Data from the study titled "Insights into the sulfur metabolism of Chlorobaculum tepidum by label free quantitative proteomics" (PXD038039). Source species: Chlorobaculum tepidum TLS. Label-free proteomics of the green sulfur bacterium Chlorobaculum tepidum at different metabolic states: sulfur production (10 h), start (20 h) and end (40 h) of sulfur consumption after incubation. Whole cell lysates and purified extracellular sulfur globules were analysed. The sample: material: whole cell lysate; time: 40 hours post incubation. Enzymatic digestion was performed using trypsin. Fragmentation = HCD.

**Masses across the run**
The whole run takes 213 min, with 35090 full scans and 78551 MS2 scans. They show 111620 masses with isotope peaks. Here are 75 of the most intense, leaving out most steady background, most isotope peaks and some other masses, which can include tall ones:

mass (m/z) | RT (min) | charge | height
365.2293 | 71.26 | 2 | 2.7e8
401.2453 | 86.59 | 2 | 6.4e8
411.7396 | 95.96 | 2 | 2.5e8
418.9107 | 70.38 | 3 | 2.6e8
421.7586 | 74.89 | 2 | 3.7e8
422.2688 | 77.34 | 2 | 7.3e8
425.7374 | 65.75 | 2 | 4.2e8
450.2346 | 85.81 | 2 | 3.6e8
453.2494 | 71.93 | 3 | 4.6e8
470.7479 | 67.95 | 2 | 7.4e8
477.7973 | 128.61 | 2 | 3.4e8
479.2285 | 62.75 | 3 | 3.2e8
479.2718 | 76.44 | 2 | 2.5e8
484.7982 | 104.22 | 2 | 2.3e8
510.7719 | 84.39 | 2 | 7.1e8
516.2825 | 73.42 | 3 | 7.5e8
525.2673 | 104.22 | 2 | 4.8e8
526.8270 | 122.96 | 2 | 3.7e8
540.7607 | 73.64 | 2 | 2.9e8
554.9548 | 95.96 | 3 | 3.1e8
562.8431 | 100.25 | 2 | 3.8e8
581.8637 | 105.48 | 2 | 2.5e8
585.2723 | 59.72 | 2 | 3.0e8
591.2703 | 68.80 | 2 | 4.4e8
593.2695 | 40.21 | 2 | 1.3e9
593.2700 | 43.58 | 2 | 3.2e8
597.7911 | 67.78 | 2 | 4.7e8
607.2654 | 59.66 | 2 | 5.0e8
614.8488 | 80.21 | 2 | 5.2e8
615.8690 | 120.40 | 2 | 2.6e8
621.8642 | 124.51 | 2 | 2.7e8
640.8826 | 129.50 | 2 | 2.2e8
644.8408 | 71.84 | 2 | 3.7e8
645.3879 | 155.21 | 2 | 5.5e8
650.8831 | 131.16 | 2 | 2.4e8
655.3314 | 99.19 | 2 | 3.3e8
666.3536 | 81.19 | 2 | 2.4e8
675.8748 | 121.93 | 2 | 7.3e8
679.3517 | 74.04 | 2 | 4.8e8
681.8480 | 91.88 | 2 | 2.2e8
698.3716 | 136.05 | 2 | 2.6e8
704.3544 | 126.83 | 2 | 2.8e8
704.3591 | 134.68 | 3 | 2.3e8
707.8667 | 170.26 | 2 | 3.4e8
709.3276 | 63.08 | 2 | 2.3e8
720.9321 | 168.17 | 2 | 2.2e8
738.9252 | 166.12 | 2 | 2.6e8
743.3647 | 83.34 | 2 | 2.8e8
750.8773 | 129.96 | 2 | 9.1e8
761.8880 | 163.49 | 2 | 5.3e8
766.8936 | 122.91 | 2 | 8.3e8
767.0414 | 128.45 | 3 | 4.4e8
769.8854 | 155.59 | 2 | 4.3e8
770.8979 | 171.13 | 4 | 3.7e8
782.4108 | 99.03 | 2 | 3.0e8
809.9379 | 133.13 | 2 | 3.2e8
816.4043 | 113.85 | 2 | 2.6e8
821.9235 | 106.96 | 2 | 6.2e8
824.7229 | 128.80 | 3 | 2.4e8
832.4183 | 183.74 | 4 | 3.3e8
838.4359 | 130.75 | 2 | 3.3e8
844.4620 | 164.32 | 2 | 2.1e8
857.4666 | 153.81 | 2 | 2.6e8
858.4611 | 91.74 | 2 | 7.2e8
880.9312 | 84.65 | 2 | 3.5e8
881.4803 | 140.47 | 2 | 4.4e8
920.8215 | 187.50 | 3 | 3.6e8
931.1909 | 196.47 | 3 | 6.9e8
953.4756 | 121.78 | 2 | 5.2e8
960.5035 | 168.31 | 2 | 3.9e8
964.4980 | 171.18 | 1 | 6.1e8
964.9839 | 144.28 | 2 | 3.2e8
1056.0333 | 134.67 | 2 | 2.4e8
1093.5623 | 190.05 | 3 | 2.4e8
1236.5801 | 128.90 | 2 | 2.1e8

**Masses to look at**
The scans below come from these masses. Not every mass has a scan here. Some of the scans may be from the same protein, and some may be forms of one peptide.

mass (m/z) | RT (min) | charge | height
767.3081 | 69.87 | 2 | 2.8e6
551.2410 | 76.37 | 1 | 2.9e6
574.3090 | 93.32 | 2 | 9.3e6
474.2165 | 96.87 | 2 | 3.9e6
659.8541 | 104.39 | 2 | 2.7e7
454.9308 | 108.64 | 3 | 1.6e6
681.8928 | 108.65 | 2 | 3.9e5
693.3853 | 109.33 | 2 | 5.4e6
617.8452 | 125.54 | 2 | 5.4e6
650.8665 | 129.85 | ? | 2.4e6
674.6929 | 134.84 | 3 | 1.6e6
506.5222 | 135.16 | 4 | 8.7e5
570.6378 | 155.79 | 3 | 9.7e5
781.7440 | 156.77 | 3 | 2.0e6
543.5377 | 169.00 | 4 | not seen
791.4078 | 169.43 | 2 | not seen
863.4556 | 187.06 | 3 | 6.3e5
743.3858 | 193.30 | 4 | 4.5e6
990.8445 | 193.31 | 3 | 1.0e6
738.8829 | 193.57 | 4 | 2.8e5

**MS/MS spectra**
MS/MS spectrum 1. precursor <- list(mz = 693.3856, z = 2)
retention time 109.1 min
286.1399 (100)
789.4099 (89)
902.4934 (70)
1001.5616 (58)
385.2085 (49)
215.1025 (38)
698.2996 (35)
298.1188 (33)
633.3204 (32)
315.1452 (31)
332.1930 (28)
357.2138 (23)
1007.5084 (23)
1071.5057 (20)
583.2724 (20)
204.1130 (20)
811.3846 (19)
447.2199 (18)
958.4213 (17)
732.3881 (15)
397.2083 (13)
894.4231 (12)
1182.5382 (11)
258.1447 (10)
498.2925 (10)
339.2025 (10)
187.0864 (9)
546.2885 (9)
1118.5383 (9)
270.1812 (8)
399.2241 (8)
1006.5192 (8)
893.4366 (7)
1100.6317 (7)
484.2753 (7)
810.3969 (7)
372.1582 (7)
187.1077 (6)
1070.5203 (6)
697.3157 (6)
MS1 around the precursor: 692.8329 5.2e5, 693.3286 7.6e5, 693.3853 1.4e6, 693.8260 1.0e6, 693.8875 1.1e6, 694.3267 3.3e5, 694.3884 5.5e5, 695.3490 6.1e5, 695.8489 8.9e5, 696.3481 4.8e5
Possible identities:
1) VDAVVLGVSVDGQK, probability 99%
Source protein: thioredoxin-dependent peroxiredoxin (bcp-1, Q8KEM5)
Labelled peaks:
286.1399 (100) b3
789.4099 (89) y8
902.4934 (70) y9
1001.5616 (58) y10
385.2085 (49) b4
215.1025 (38) b2
698.2996 (35) none
298.1188 (33) none
633.3204 (32) y6
315.1452 (31) none
332.1930 (28) y3
357.2138 (23) a4
1007.5084 (23) none
1071.5057 (20) none
583.2724 (20) none
204.1130 (20) none
811.3846 (19) none
447.2199 (18) y4
958.4213 (17) none
732.3881 (15) y7
397.2083 (13) none
894.4231 (12) none
1182.5382 (11) none
258.1447 (10) a3
498.2925 (10) none
339.2025 (10) none
187.0864 (9) none
546.2885 (9) y5
1118.5383 (9) none
270.1812 (8) int AVV
399.2241 (8) none
1006.5192 (8) none
893.4366 (7) none
1100.6317 (7) y11
484.2753 (7) b5
810.3969 (7) none
372.1582 (7) none
187.1077 (6) a2
1070.5203 (6) none
697.3157 (6) none
Probably co-isolated: WQIM[Oxidation]INGESYK, charge 2, m/z 692.83; its peaks: 315.1452 b2 | 397.2083 y3 | 583.2724 y5 | 697.3157 y6 | 810.3969 y7 | 1070.5203 y9

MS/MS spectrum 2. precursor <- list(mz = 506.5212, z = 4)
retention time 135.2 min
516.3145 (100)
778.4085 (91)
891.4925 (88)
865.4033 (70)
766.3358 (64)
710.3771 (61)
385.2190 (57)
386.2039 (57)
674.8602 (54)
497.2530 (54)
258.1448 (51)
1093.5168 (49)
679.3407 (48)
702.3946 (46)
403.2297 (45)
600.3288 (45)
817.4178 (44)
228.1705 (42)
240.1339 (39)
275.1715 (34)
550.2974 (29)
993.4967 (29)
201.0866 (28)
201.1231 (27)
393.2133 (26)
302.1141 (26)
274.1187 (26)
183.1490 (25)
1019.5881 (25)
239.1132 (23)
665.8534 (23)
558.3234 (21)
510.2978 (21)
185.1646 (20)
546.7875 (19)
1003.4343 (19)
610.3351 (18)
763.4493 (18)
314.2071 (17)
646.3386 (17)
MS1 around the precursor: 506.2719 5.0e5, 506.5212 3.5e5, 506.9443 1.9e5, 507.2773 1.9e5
Possible identities:
1) VKPETHTAEVLDWLQQK isolated at M+1, probability 99%
Source protein: thioredoxin-dependent peroxiredoxin (bcp-1, Q8KEM5)
Labelled peaks:
516.3145 (100) y4
778.4085 (91) none
891.4925 (88) none
865.4033 (70) none
766.3358 (64) none
710.3771 (61) none
385.2190 (57) y3-H2O
386.2039 (57) y3-NH3
674.8602 (54) none
497.2530 (54) b9++
258.1448 (51) y2-NH3
1093.5168 (49) none
679.3407 (48) none
702.3946 (46) y5
403.2297 (45) y3
600.3288 (45) none
817.4178 (44) y6
228.1705 (42) b2
240.1339 (39) none
275.1715 (34) y2
550.2974 (29) none
993.4967 (29) b9
201.0866 (28) none
201.1231 (27) none
393.2133 (26) none
302.1141 (26) none
274.1187 (26) none
183.1490 (25) none
1019.5881 (25) none
239.1132 (23) none
665.8534 (23) y11++
558.3234 (21) none
510.2978 (21) none
185.1646 (20) none
546.7875 (19) b10++
1003.4343 (19) none
610.3351 (18) none
763.4493 (18) none
314.2071 (17) none
646.3386 (17) none

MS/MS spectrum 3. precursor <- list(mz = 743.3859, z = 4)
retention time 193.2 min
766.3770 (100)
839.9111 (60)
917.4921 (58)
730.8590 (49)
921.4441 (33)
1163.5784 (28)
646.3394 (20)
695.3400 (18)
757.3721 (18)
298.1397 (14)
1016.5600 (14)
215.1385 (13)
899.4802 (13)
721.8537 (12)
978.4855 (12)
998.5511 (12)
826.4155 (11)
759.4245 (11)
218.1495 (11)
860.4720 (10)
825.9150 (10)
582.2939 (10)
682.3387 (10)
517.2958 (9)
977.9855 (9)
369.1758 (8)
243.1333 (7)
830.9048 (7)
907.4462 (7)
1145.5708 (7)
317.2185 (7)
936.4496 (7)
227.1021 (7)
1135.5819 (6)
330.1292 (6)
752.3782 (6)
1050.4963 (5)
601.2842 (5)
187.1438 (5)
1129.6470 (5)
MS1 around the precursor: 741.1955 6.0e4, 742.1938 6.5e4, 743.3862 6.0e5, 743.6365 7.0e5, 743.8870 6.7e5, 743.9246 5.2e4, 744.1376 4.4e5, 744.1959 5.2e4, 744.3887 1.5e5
Possible identities:
1) EIIDGRHDNLPEAAFYLVGTIEEAVAK, probability 99%
Source protein: ATP synthase subunit beta 2 (atpD2, Q8KAC9)
Labelled peaks:
766.3770 (100) b14++
839.9111 (60) b15++
917.4921 (58) y9
730.8590 (49) b13++
921.4441 (33) b16++
1163.5784 (28) b10
646.3394 (20) y6
695.3400 (18) b12++
757.3721 (18) b14-H2O++
298.1397 (14) int PEA
1016.5600 (14) y10
215.1385 (13) a2
899.4802 (13) y9-H2O
721.8537 (12) b13-H2O++
978.4855 (12) b17++ iso1
998.5511 (12) y10-H2O
826.4155 (11) none
759.4245 (11) y7
218.1495 (11) y2
860.4720 (10) y8
825.9150 (10) none
582.2939 (10) b10++
682.3387 (10) none
517.2958 (9) y5
977.9855 (9) b17++
369.1758 (8) int PEAA
243.1333 (7) b2
830.9048 (7) b15-H2O++
907.4462 (7) none
1145.5708 (7) b10-H2O
317.2185 (7) y3
936.4496 (7) b8
227.1021 (7) int PE
1135.5819 (6) a10
330.1292 (6) int EEA
752.3782 (6) none
1050.4963 (5) b9
601.2842 (5) none
187.1438 (5) none
1129.6470 (5) y11

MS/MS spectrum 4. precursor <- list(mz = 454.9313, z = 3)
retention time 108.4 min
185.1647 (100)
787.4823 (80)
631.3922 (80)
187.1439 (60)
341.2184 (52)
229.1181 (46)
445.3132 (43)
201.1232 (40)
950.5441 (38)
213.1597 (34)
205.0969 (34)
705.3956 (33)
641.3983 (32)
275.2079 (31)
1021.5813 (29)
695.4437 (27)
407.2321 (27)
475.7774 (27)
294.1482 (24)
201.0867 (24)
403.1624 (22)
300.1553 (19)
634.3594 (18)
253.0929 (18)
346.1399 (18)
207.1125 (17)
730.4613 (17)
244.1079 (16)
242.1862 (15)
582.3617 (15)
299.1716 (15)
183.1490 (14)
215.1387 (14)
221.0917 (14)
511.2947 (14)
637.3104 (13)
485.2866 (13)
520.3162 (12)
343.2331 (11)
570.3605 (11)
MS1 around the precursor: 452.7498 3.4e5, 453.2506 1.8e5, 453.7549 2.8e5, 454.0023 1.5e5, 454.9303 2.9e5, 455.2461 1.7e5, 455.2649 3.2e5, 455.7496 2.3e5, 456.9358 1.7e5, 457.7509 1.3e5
Possible identities:
1) IVEAYGVWGLKK, probability 99%
Source protein: thioredoxin-dependent peroxiredoxin (bcp-1, Q8KEM5)
Labelled peaks:
185.1647 (100) a2
787.4823 (80) y7
631.3922 (80) y5
187.1439 (60) none
341.2184 (52) none
229.1181 (46) int VE
445.3132 (43) y4
201.1232 (40) int VE-CO
950.5441 (38) y8
213.1597 (34) b2
205.0969 (34) none
705.3956 (33) none
641.3983 (32) none
275.2079 (31) y2
1021.5813 (29) y9
695.4437 (27) none
407.2321 (27) none
475.7774 (27) y8++
294.1482 (24) none
201.0867 (24) int EA
403.1624 (22) none
300.1553 (19) int VEA
634.3594 (18) none
253.0929 (18) none
346.1399 (18) none
207.1125 (17) none
730.4613 (17) y6
244.1079 (16) int WG
242.1862 (15) int LK
582.3617 (15) none
299.1716 (15) none
183.1490 (14) none
215.1387 (14) none
221.0917 (14) int YG
511.2947 (14) y9++
637.3104 (13) none
485.2866 (13) int WGLK
520.3162 (12) none
343.2331 (11) none
570.3605 (11) none
Probably co-isolated: GFANILM[Oxidation]K, charge 2, m/z 455.25; its peaks: 205.0969 b2 | 294.1482 y2 | 407.2321 y3 | 520.3162 y4 | 634.3594 y5 | 705.3956 y6

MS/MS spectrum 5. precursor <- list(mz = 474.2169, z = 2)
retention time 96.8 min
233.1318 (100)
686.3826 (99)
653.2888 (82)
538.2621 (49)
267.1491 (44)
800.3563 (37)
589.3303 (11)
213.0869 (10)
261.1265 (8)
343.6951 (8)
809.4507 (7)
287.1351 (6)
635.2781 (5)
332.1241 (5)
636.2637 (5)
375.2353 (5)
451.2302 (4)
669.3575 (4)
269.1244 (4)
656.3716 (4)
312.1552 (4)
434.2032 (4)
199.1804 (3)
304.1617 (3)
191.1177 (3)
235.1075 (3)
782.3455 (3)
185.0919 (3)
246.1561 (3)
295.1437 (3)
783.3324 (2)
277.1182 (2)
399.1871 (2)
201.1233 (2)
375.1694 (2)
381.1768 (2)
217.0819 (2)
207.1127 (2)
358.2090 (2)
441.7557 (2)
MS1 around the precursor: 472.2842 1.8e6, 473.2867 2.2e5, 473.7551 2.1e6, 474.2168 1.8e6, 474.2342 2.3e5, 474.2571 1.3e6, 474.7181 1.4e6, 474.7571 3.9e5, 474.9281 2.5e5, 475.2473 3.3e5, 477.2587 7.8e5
Possible identities:
1) FFDSFER, probability 99%
Source protein: RNA polymerase sigma-70 factor, ECF subfamily (CT0648, Q8KEN8)
Labelled peaks:
233.1318 (100) none
686.3826 (99) none
653.2888 (82) y5
538.2621 (49) y4
267.1491 (44) a2
800.3563 (37) y6
589.3303 (11) none
213.0869 (10) none
261.1265 (8) none
343.6951 (8) none
809.4507 (7) none
287.1351 (6) y2-NH3
635.2781 (5) y5-H2O
332.1241 (5) none
636.2637 (5) y5-NH3
375.2353 (5) none
451.2302 (4) y3
669.3575 (4) none
269.1244 (4) none
656.3716 (4) none
312.1552 (4) none
434.2032 (4) y3-NH3
199.1804 (3) none
304.1617 (3) y2
191.1177 (3) none
235.1075 (3) int SF
782.3455 (3) y6-H2O
185.0919 (3) none
246.1561 (3) none
295.1437 (3) b2
783.3324 (2) y6-NH3
277.1182 (2) int FE
399.1871 (2) none
201.1233 (2) none
375.1694 (2) none
381.1768 (2) none
217.0819 (2) none
207.1127 (2) int SF-CO
358.2090 (2) none
441.7557 (2) none

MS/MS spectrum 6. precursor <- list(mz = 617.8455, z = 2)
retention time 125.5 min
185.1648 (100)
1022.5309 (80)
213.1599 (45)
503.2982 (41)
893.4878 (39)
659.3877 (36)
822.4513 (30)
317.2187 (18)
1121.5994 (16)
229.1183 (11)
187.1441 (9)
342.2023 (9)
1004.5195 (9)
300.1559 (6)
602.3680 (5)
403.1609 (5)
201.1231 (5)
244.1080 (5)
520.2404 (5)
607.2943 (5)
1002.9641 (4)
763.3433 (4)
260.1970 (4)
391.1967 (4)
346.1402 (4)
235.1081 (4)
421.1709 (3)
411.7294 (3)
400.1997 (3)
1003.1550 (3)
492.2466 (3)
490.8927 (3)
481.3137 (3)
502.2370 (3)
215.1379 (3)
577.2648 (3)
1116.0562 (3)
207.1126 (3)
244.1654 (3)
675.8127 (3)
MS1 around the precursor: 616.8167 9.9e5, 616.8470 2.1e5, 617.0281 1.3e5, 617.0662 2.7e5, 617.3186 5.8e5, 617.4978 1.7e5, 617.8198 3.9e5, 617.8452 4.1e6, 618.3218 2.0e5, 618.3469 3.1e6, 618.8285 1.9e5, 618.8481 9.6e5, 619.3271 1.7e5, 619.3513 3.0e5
Relative to scan 4, this peptide measures about 128.10 Da lighter. Shared peaks include that scan's b2. Shifted by that mass: scan 4's y4 to 317.2187 (y3 here), y5 to 503.2982 (y4 here), y6 to 602.3680 (y5 here), y7 to 659.3877 (y6 here), y8 to 822.4513 (y7 here).
Possible identities:
1) IVEAYGVWGLK, probability 99%
Source protein: thioredoxin-dependent peroxiredoxin (bcp-1, Q8KEM5)
Labelled peaks:
185.1648 (100) a2
1022.5309 (80) y9
213.1599 (45) b2
503.2982 (41) y4
893.4878 (39) y8
659.3877 (36) y6
822.4513 (30) y7
317.2187 (18) y3
1121.5994 (16) y10
229.1183 (11) int VE
187.1441 (9) none
342.2023 (9) b3
1004.5195 (9) y9-H2O
300.1559 (6) int VEA
602.3680 (5) y5
403.1609 (5) none
201.1231 (5) int VE-CO
244.1080 (5) int WG
520.2404 (5) none
607.2943 (5) none
1002.9641 (4) none
763.3433 (4) none
260.1970 (4) y2
391.1967 (4) int AYGV
346.1402 (4) none
235.1081 (4) int AY
421.1709 (3) int EAYG
411.7294 (3) y7++
400.1997 (3) int GVWG
1003.1550 (3) none
492.2466 (3) none
490.8927 (3) none
481.3137 (3) none
502.2370 (3) none
215.1379 (3) none
577.2648 (3) none
1116.0562 (3) none
207.1126 (3) int AY-CO
244.1654 (3) none
675.8127 (3) none

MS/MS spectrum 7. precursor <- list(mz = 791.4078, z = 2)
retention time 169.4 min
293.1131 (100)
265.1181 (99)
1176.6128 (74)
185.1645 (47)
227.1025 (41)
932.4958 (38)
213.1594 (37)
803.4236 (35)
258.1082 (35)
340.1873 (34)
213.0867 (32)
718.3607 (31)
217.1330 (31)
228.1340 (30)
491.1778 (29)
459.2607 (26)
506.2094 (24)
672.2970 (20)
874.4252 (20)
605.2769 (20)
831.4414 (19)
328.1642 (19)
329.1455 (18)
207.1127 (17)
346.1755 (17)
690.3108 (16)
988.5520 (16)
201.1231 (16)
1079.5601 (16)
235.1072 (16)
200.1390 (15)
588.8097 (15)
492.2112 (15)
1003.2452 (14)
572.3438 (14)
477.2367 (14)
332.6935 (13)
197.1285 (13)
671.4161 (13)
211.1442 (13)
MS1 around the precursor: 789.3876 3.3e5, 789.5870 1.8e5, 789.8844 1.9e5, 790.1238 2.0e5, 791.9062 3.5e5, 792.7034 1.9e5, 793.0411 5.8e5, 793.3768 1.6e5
Possible identities:
1) YELPFTLLVDDEK, probability 99%
Source protein: thioredoxin-dependent peroxiredoxin (bcp-1, Q8KEM5)
Labelled peaks:
293.1131 (100) b2
265.1181 (99) a2
1176.6128 (74) y10
185.1645 (47) none
227.1025 (41) none
932.4958 (38) y8
213.1594 (37) none
803.4236 (35) none
258.1082 (35) none
340.1873 (34) int ELP
213.0867 (32) none
718.3607 (31) y6
217.1330 (31) none
228.1340 (30) none
491.1778 (29) none
459.2607 (26) int LPFT
506.2094 (24) y4
672.2970 (20) none
874.4252 (20) none
605.2769 (20) y5
831.4414 (19) y7
328.1642 (19) int PFT-H2O
329.1455 (18) none
207.1127 (17) none
346.1755 (17) int PFT
690.3108 (16) none
988.5520 (16) none
201.1231 (16) none
1079.5601 (16) y9
235.1072 (16) none
200.1390 (15) none
588.8097 (15) y10++
492.2112 (15) none
1003.2452 (14) none
572.3438 (14) int PFTLL
477.2367 (14) none
332.6935 (13) none
197.1285 (13) none
671.4161 (13) int PFTLLV
211.1442 (13) none

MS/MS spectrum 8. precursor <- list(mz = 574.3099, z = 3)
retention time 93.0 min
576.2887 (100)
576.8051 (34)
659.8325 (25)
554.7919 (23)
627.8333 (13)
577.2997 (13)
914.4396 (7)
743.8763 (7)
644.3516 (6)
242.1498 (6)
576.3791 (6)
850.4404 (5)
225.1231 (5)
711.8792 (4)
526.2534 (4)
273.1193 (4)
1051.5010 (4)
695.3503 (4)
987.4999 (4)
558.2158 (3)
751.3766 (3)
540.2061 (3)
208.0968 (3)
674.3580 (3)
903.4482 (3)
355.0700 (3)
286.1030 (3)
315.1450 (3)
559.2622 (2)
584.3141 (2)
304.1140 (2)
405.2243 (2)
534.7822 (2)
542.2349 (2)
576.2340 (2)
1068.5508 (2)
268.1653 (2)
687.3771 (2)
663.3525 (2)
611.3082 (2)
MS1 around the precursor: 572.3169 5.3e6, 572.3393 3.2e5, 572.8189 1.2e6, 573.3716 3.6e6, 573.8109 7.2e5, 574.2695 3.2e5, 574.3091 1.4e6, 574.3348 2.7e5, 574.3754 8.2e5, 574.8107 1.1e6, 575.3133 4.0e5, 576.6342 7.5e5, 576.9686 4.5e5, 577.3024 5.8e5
Possible identities: unknown

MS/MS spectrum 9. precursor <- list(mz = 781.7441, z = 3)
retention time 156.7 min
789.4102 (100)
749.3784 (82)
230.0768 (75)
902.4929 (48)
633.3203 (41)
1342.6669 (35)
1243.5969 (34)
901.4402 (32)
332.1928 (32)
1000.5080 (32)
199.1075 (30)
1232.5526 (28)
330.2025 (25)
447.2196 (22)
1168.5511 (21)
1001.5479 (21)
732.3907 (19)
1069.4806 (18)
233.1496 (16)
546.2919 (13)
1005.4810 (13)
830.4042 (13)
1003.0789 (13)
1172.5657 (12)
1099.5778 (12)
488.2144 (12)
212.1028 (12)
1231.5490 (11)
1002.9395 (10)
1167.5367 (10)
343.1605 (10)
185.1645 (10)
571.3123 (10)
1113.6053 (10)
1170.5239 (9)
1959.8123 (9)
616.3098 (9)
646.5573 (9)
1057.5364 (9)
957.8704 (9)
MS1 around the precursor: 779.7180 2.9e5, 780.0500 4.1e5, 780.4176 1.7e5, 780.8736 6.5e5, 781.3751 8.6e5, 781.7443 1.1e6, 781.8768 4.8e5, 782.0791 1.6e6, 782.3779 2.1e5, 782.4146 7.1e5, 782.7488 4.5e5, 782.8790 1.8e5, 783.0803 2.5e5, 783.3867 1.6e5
Relative to scan 1, the neutral mass is about 957.45 Da heavier. Recurring here: that scan's y3, y4, y5, y6, y7, y8 and y9. Moved by the same mass: scan 1's b2 to 1172.5657 (b10 here), b3 to 1243.5969 (b11 here), b4 to 1342.6669 (b12 here).
Possible identities:
1) DNLPNFEKVDAVVLGVSVDGQK, probability 99%
Source protein: thioredoxin-dependent peroxiredoxin (bcp-1, Q8KEM5)
Labelled peaks:
789.4102 (100) y8
749.3784 (82) none
230.0768 (75) b2
902.4929 (48) y9
633.3203 (41) y6
1342.6669 (35) b12
1243.5969 (34) b11
901.4402 (32) none
332.1928 (32) y3
1000.5080 (32) none
199.1075 (30) none
1232.5526 (28) none
330.2025 (25) none
447.2196 (22) y4
1168.5511 (21) none
1001.5479 (21) none
732.3907 (19) y7
1069.4806 (18) none
233.1496 (16) none
546.2919 (13) y5
1005.4810 (13) none
830.4042 (13) none
1003.0789 (13) none
1172.5657 (12) b10
1099.5778 (12) none
488.2144 (12) int PNFE
212.1028 (12) int PN
1231.5490 (11) none
1002.9395 (10) none
1167.5367 (10) none
343.1605 (10) b3
185.1645 (10) none
571.3123 (10) none
1113.6053 (10) none
1170.5239 (9) none
1959.8123 (9) none
616.3098 (9) int PNFEK
646.5573 (9) none
1057.5364 (9) b9
957.8704 (9) none

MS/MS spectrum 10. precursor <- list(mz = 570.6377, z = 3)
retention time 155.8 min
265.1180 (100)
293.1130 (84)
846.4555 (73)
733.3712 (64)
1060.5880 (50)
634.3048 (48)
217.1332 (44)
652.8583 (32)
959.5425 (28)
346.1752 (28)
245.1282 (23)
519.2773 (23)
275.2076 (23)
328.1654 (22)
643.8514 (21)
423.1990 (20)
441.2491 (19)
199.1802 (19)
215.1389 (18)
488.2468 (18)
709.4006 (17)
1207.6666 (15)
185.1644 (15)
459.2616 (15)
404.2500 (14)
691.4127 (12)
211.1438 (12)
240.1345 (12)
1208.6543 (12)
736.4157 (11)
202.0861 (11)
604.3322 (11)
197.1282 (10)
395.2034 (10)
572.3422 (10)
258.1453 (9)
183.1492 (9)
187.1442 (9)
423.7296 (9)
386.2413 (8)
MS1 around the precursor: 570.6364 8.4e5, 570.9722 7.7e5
Compared with scan 7, this peptide measures about 128.09 Da heavier. Recurring here: scan 7's b2. Moved by the same mass: scan 7's y4 to 634.3048 (y5 here), y5 to 733.3712 (y6 here), y6 to 846.4555 (y7 here), y7 to 959.5425 (y8 here), y8 to 1060.5880 (y9 here).
Possible identities:
1) YELPFTLLVDDEKK, probability 99%
Source protein: thioredoxin-dependent peroxiredoxin (bcp-1, Q8KEM5)
Labelled peaks:
265.1180 (100) a2
293.1130 (84) b2
846.4555 (73) y7
733.3712 (64) y6
1060.5880 (50) y9
634.3048 (48) y5
217.1332 (44) int PF-CO
652.8583 (32) y11++
959.5425 (28) y8
346.1752 (28) int PFT
245.1282 (23) int PF
519.2773 (23) y4
275.2076 (23) y2
328.1654 (22) int PFT-H2O
643.8514 (21) y11-H2O++
423.1990 (20) none
441.2491 (19) none
199.1802 (19) none
215.1389 (18) int TL
488.2468 (18) none
709.4006 (17) y12++
1207.6666 (15) y10
185.1644 (15) none
459.2616 (15) int LPFT
404.2500 (14) y3
691.4127 (12) none
211.1438 (12) int LP
240.1345 (12) int EK-H2O
1208.6543 (12) none
736.4157 (11) none
202.0861 (11) none
604.3322 (11) y10++
197.1282 (10) int TL-H2O
395.2034 (10) none
572.3422 (10) int PFTLL
258.1453 (9) int EK
183.1492 (9) int LP-CO
187.1442 (9) int TL-CO
423.7296 (9) y7++
386.2413 (8) y3-H2O

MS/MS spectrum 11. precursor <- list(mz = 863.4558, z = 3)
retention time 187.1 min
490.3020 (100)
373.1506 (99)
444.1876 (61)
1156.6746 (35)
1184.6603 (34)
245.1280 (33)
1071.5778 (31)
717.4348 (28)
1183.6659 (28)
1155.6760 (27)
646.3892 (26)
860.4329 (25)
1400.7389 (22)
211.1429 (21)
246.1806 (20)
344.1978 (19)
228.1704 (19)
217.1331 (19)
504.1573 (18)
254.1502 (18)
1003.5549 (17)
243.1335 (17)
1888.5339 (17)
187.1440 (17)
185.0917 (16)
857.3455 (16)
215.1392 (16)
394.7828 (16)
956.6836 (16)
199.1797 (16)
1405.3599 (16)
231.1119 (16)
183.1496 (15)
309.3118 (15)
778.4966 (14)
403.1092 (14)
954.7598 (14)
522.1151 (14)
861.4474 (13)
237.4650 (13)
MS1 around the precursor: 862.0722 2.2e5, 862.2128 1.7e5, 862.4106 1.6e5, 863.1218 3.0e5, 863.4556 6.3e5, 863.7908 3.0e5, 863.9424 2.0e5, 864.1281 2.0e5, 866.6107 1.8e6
Possible identities: unknown

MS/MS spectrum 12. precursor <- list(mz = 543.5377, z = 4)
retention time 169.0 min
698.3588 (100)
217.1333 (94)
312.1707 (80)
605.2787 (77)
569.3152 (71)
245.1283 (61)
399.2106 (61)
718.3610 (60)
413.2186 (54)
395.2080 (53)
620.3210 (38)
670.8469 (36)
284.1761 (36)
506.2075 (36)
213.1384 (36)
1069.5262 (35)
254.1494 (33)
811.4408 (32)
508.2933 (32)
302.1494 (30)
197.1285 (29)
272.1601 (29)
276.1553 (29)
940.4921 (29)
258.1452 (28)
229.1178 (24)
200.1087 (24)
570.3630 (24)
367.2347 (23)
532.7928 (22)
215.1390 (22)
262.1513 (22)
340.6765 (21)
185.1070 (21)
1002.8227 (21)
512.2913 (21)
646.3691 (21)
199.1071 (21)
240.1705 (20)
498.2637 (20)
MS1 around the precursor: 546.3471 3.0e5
Against scan 7, the neutral mass is about 589.32 Da heavier. Shared peaks include scan 7's y4, y5 and y6.
Possible identities:
1) KFADKYELPFTLLVDDEK, probability 90%
Source protein: thioredoxin-dependent peroxiredoxin (bcp-1, Q8KEM5)
Labelled peaks:
698.3588 (100) none
217.1333 (94) none
312.1707 (80) none
605.2787 (77) y5
569.3152 (71) none
245.1283 (61) none
399.2106 (61) none
718.3610 (60) y6
413.2186 (54) none
395.2080 (53) none
620.3210 (38) b10++
670.8469 (36) b11++
284.1761 (36) none
506.2075 (36) y4
213.1384 (36) none
1069.5262 (35) none
254.1494 (33) none
811.4408 (32) none
508.2933 (32) none
302.1494 (30) none
197.1285 (29) none
272.1601 (29) none
276.1553 (29) y2
940.4921 (29) none
258.1452 (28) y2-H2O
229.1178 (24) none
200.1087 (24) none
570.3630 (24) none
367.2347 (23) none
532.7928 (22) none
215.1390 (22) none
262.1513 (22) none
340.6765 (21) none
185.1070 (21) none
1002.8227 (21) none
512.2913 (21) none
646.3691 (21) none
199.1071 (21) none
240.1705 (20) none
498.2637 (20) b8++

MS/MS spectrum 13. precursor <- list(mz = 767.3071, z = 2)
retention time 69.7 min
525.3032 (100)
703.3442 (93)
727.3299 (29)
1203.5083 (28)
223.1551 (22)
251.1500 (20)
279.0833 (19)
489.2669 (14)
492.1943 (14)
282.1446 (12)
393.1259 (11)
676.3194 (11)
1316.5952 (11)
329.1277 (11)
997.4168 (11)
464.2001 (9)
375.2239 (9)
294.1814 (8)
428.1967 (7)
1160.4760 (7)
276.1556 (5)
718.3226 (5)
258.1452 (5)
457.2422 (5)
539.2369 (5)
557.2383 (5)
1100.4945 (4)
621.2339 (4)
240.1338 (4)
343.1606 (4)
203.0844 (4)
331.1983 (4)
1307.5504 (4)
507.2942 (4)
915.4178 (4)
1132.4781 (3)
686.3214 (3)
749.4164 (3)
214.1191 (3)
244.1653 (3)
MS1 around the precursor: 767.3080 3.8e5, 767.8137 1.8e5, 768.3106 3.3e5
Possible identities: unknown

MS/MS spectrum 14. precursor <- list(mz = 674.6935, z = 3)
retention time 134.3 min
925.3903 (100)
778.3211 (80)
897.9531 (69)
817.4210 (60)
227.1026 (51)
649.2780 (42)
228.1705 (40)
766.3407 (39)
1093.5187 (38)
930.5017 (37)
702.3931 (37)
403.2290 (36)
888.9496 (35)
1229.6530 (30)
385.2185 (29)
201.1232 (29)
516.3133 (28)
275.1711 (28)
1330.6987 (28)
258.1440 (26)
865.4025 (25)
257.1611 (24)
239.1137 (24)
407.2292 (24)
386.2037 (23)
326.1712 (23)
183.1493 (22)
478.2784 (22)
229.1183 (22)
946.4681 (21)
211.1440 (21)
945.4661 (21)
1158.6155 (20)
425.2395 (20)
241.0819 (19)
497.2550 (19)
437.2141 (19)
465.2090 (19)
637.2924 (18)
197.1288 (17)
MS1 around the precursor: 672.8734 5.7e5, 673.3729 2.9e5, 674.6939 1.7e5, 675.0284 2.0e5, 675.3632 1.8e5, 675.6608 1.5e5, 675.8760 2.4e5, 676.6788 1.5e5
Possible identities:
1) VKPETHTAEVLDWLQQK, probability 99%
Source protein: thioredoxin-dependent peroxiredoxin (bcp-1, Q8KEM5)
Labelled peaks:
925.3903 (100) none
778.3211 (80) none
897.9531 (69) y15++
817.4210 (60) y6
227.1026 (51) int PE
649.2780 (42) none
228.1705 (40) b2
766.3407 (39) none
1093.5187 (38) none
930.5017 (37) y7
702.3931 (37) y5
403.2290 (36) y3
888.9496 (35) y15-H2O++
1229.6530 (30) y10
385.2185 (29) y3-H2O
201.1232 (29) int EV-CO
516.3133 (28) y4
275.1711 (28) y2
1330.6987 (28) y11
258.1440 (26) y2-NH3
865.4025 (25) none
257.1611 (24) y2-H2O
239.1137 (24) int TH
407.2292 (24) none
386.2037 (23) y3-NH3
326.1712 (23) none
183.1493 (22) none
478.2784 (22) none
229.1183 (22) int EV
946.4681 (21) none
211.1440 (21) b2-NH3
945.4661 (21) none
1158.6155 (20) y9
425.2395 (20) none
241.0819 (19) none
497.2550 (19) b9++
437.2141 (19) none
465.2090 (19) int PETH
637.2924 (18) int PETHTA
197.1288 (17) none

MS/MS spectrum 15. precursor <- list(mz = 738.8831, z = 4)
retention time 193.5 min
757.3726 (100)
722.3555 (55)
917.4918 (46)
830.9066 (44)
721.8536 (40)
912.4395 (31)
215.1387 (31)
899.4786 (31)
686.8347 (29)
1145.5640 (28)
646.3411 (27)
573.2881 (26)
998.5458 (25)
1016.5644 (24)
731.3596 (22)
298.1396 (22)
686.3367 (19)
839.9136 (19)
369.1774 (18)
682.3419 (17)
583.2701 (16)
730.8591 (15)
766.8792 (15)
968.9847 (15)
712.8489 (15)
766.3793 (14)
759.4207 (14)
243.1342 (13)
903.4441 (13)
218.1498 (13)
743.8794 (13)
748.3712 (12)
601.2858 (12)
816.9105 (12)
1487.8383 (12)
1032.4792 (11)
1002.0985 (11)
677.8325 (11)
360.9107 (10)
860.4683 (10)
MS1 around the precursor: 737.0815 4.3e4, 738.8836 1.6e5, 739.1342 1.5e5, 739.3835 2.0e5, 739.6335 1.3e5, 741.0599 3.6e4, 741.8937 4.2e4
Possible identities: unassigned

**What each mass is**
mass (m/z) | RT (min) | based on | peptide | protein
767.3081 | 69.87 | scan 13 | no label | -
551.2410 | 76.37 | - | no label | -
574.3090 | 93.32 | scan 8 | no label | -
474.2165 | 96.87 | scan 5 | FFDSFER | RNA polymerase sigma-70 factor, ECF subfamily (Q8KEN8)
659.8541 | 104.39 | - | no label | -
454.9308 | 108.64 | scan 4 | IVEAYGVWGLKK | bcp-1
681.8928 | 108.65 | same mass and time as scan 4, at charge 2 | IVEAYGVWGLKK | bcp-1
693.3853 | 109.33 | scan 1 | VDAVVLGVSVDGQK | bcp-1
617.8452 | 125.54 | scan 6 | IVEAYGVWGLK | bcp-1
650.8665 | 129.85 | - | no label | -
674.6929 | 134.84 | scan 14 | VKPETHTAEVLDWLQQK | bcp-1
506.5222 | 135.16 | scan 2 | VKPETHTAEVLDWLQQK isolated at M+1 | bcp-1
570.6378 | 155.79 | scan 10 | YELPFTLLVDDEKK | bcp-1
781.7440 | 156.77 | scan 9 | DNLPNFEKVDAVVLGVSVDGQK | bcp-1
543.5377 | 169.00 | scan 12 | KFADKYELPFTLLVDDEK | bcp-1
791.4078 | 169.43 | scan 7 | YELPFTLLVDDEK | bcp-1
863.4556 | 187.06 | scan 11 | no label | -
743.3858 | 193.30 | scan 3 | EIIDGRHDNLPEAAFYLVGTIEEAVAK | atpD2
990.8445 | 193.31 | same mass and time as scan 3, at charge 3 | EIIDGRHDNLPEAAFYLVGTIEEAVAK | atpD2
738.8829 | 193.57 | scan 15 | no label | -

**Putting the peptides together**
- Scans 1, 2, 4, 6, 7, 9, 10, 12 and 14: 8 peptides of thioredoxin-dependent peroxiredoxin (bcp-1, Q8KEM5). These scans cover residues 55-76, 80-110 and 139-155 of its 156 residues.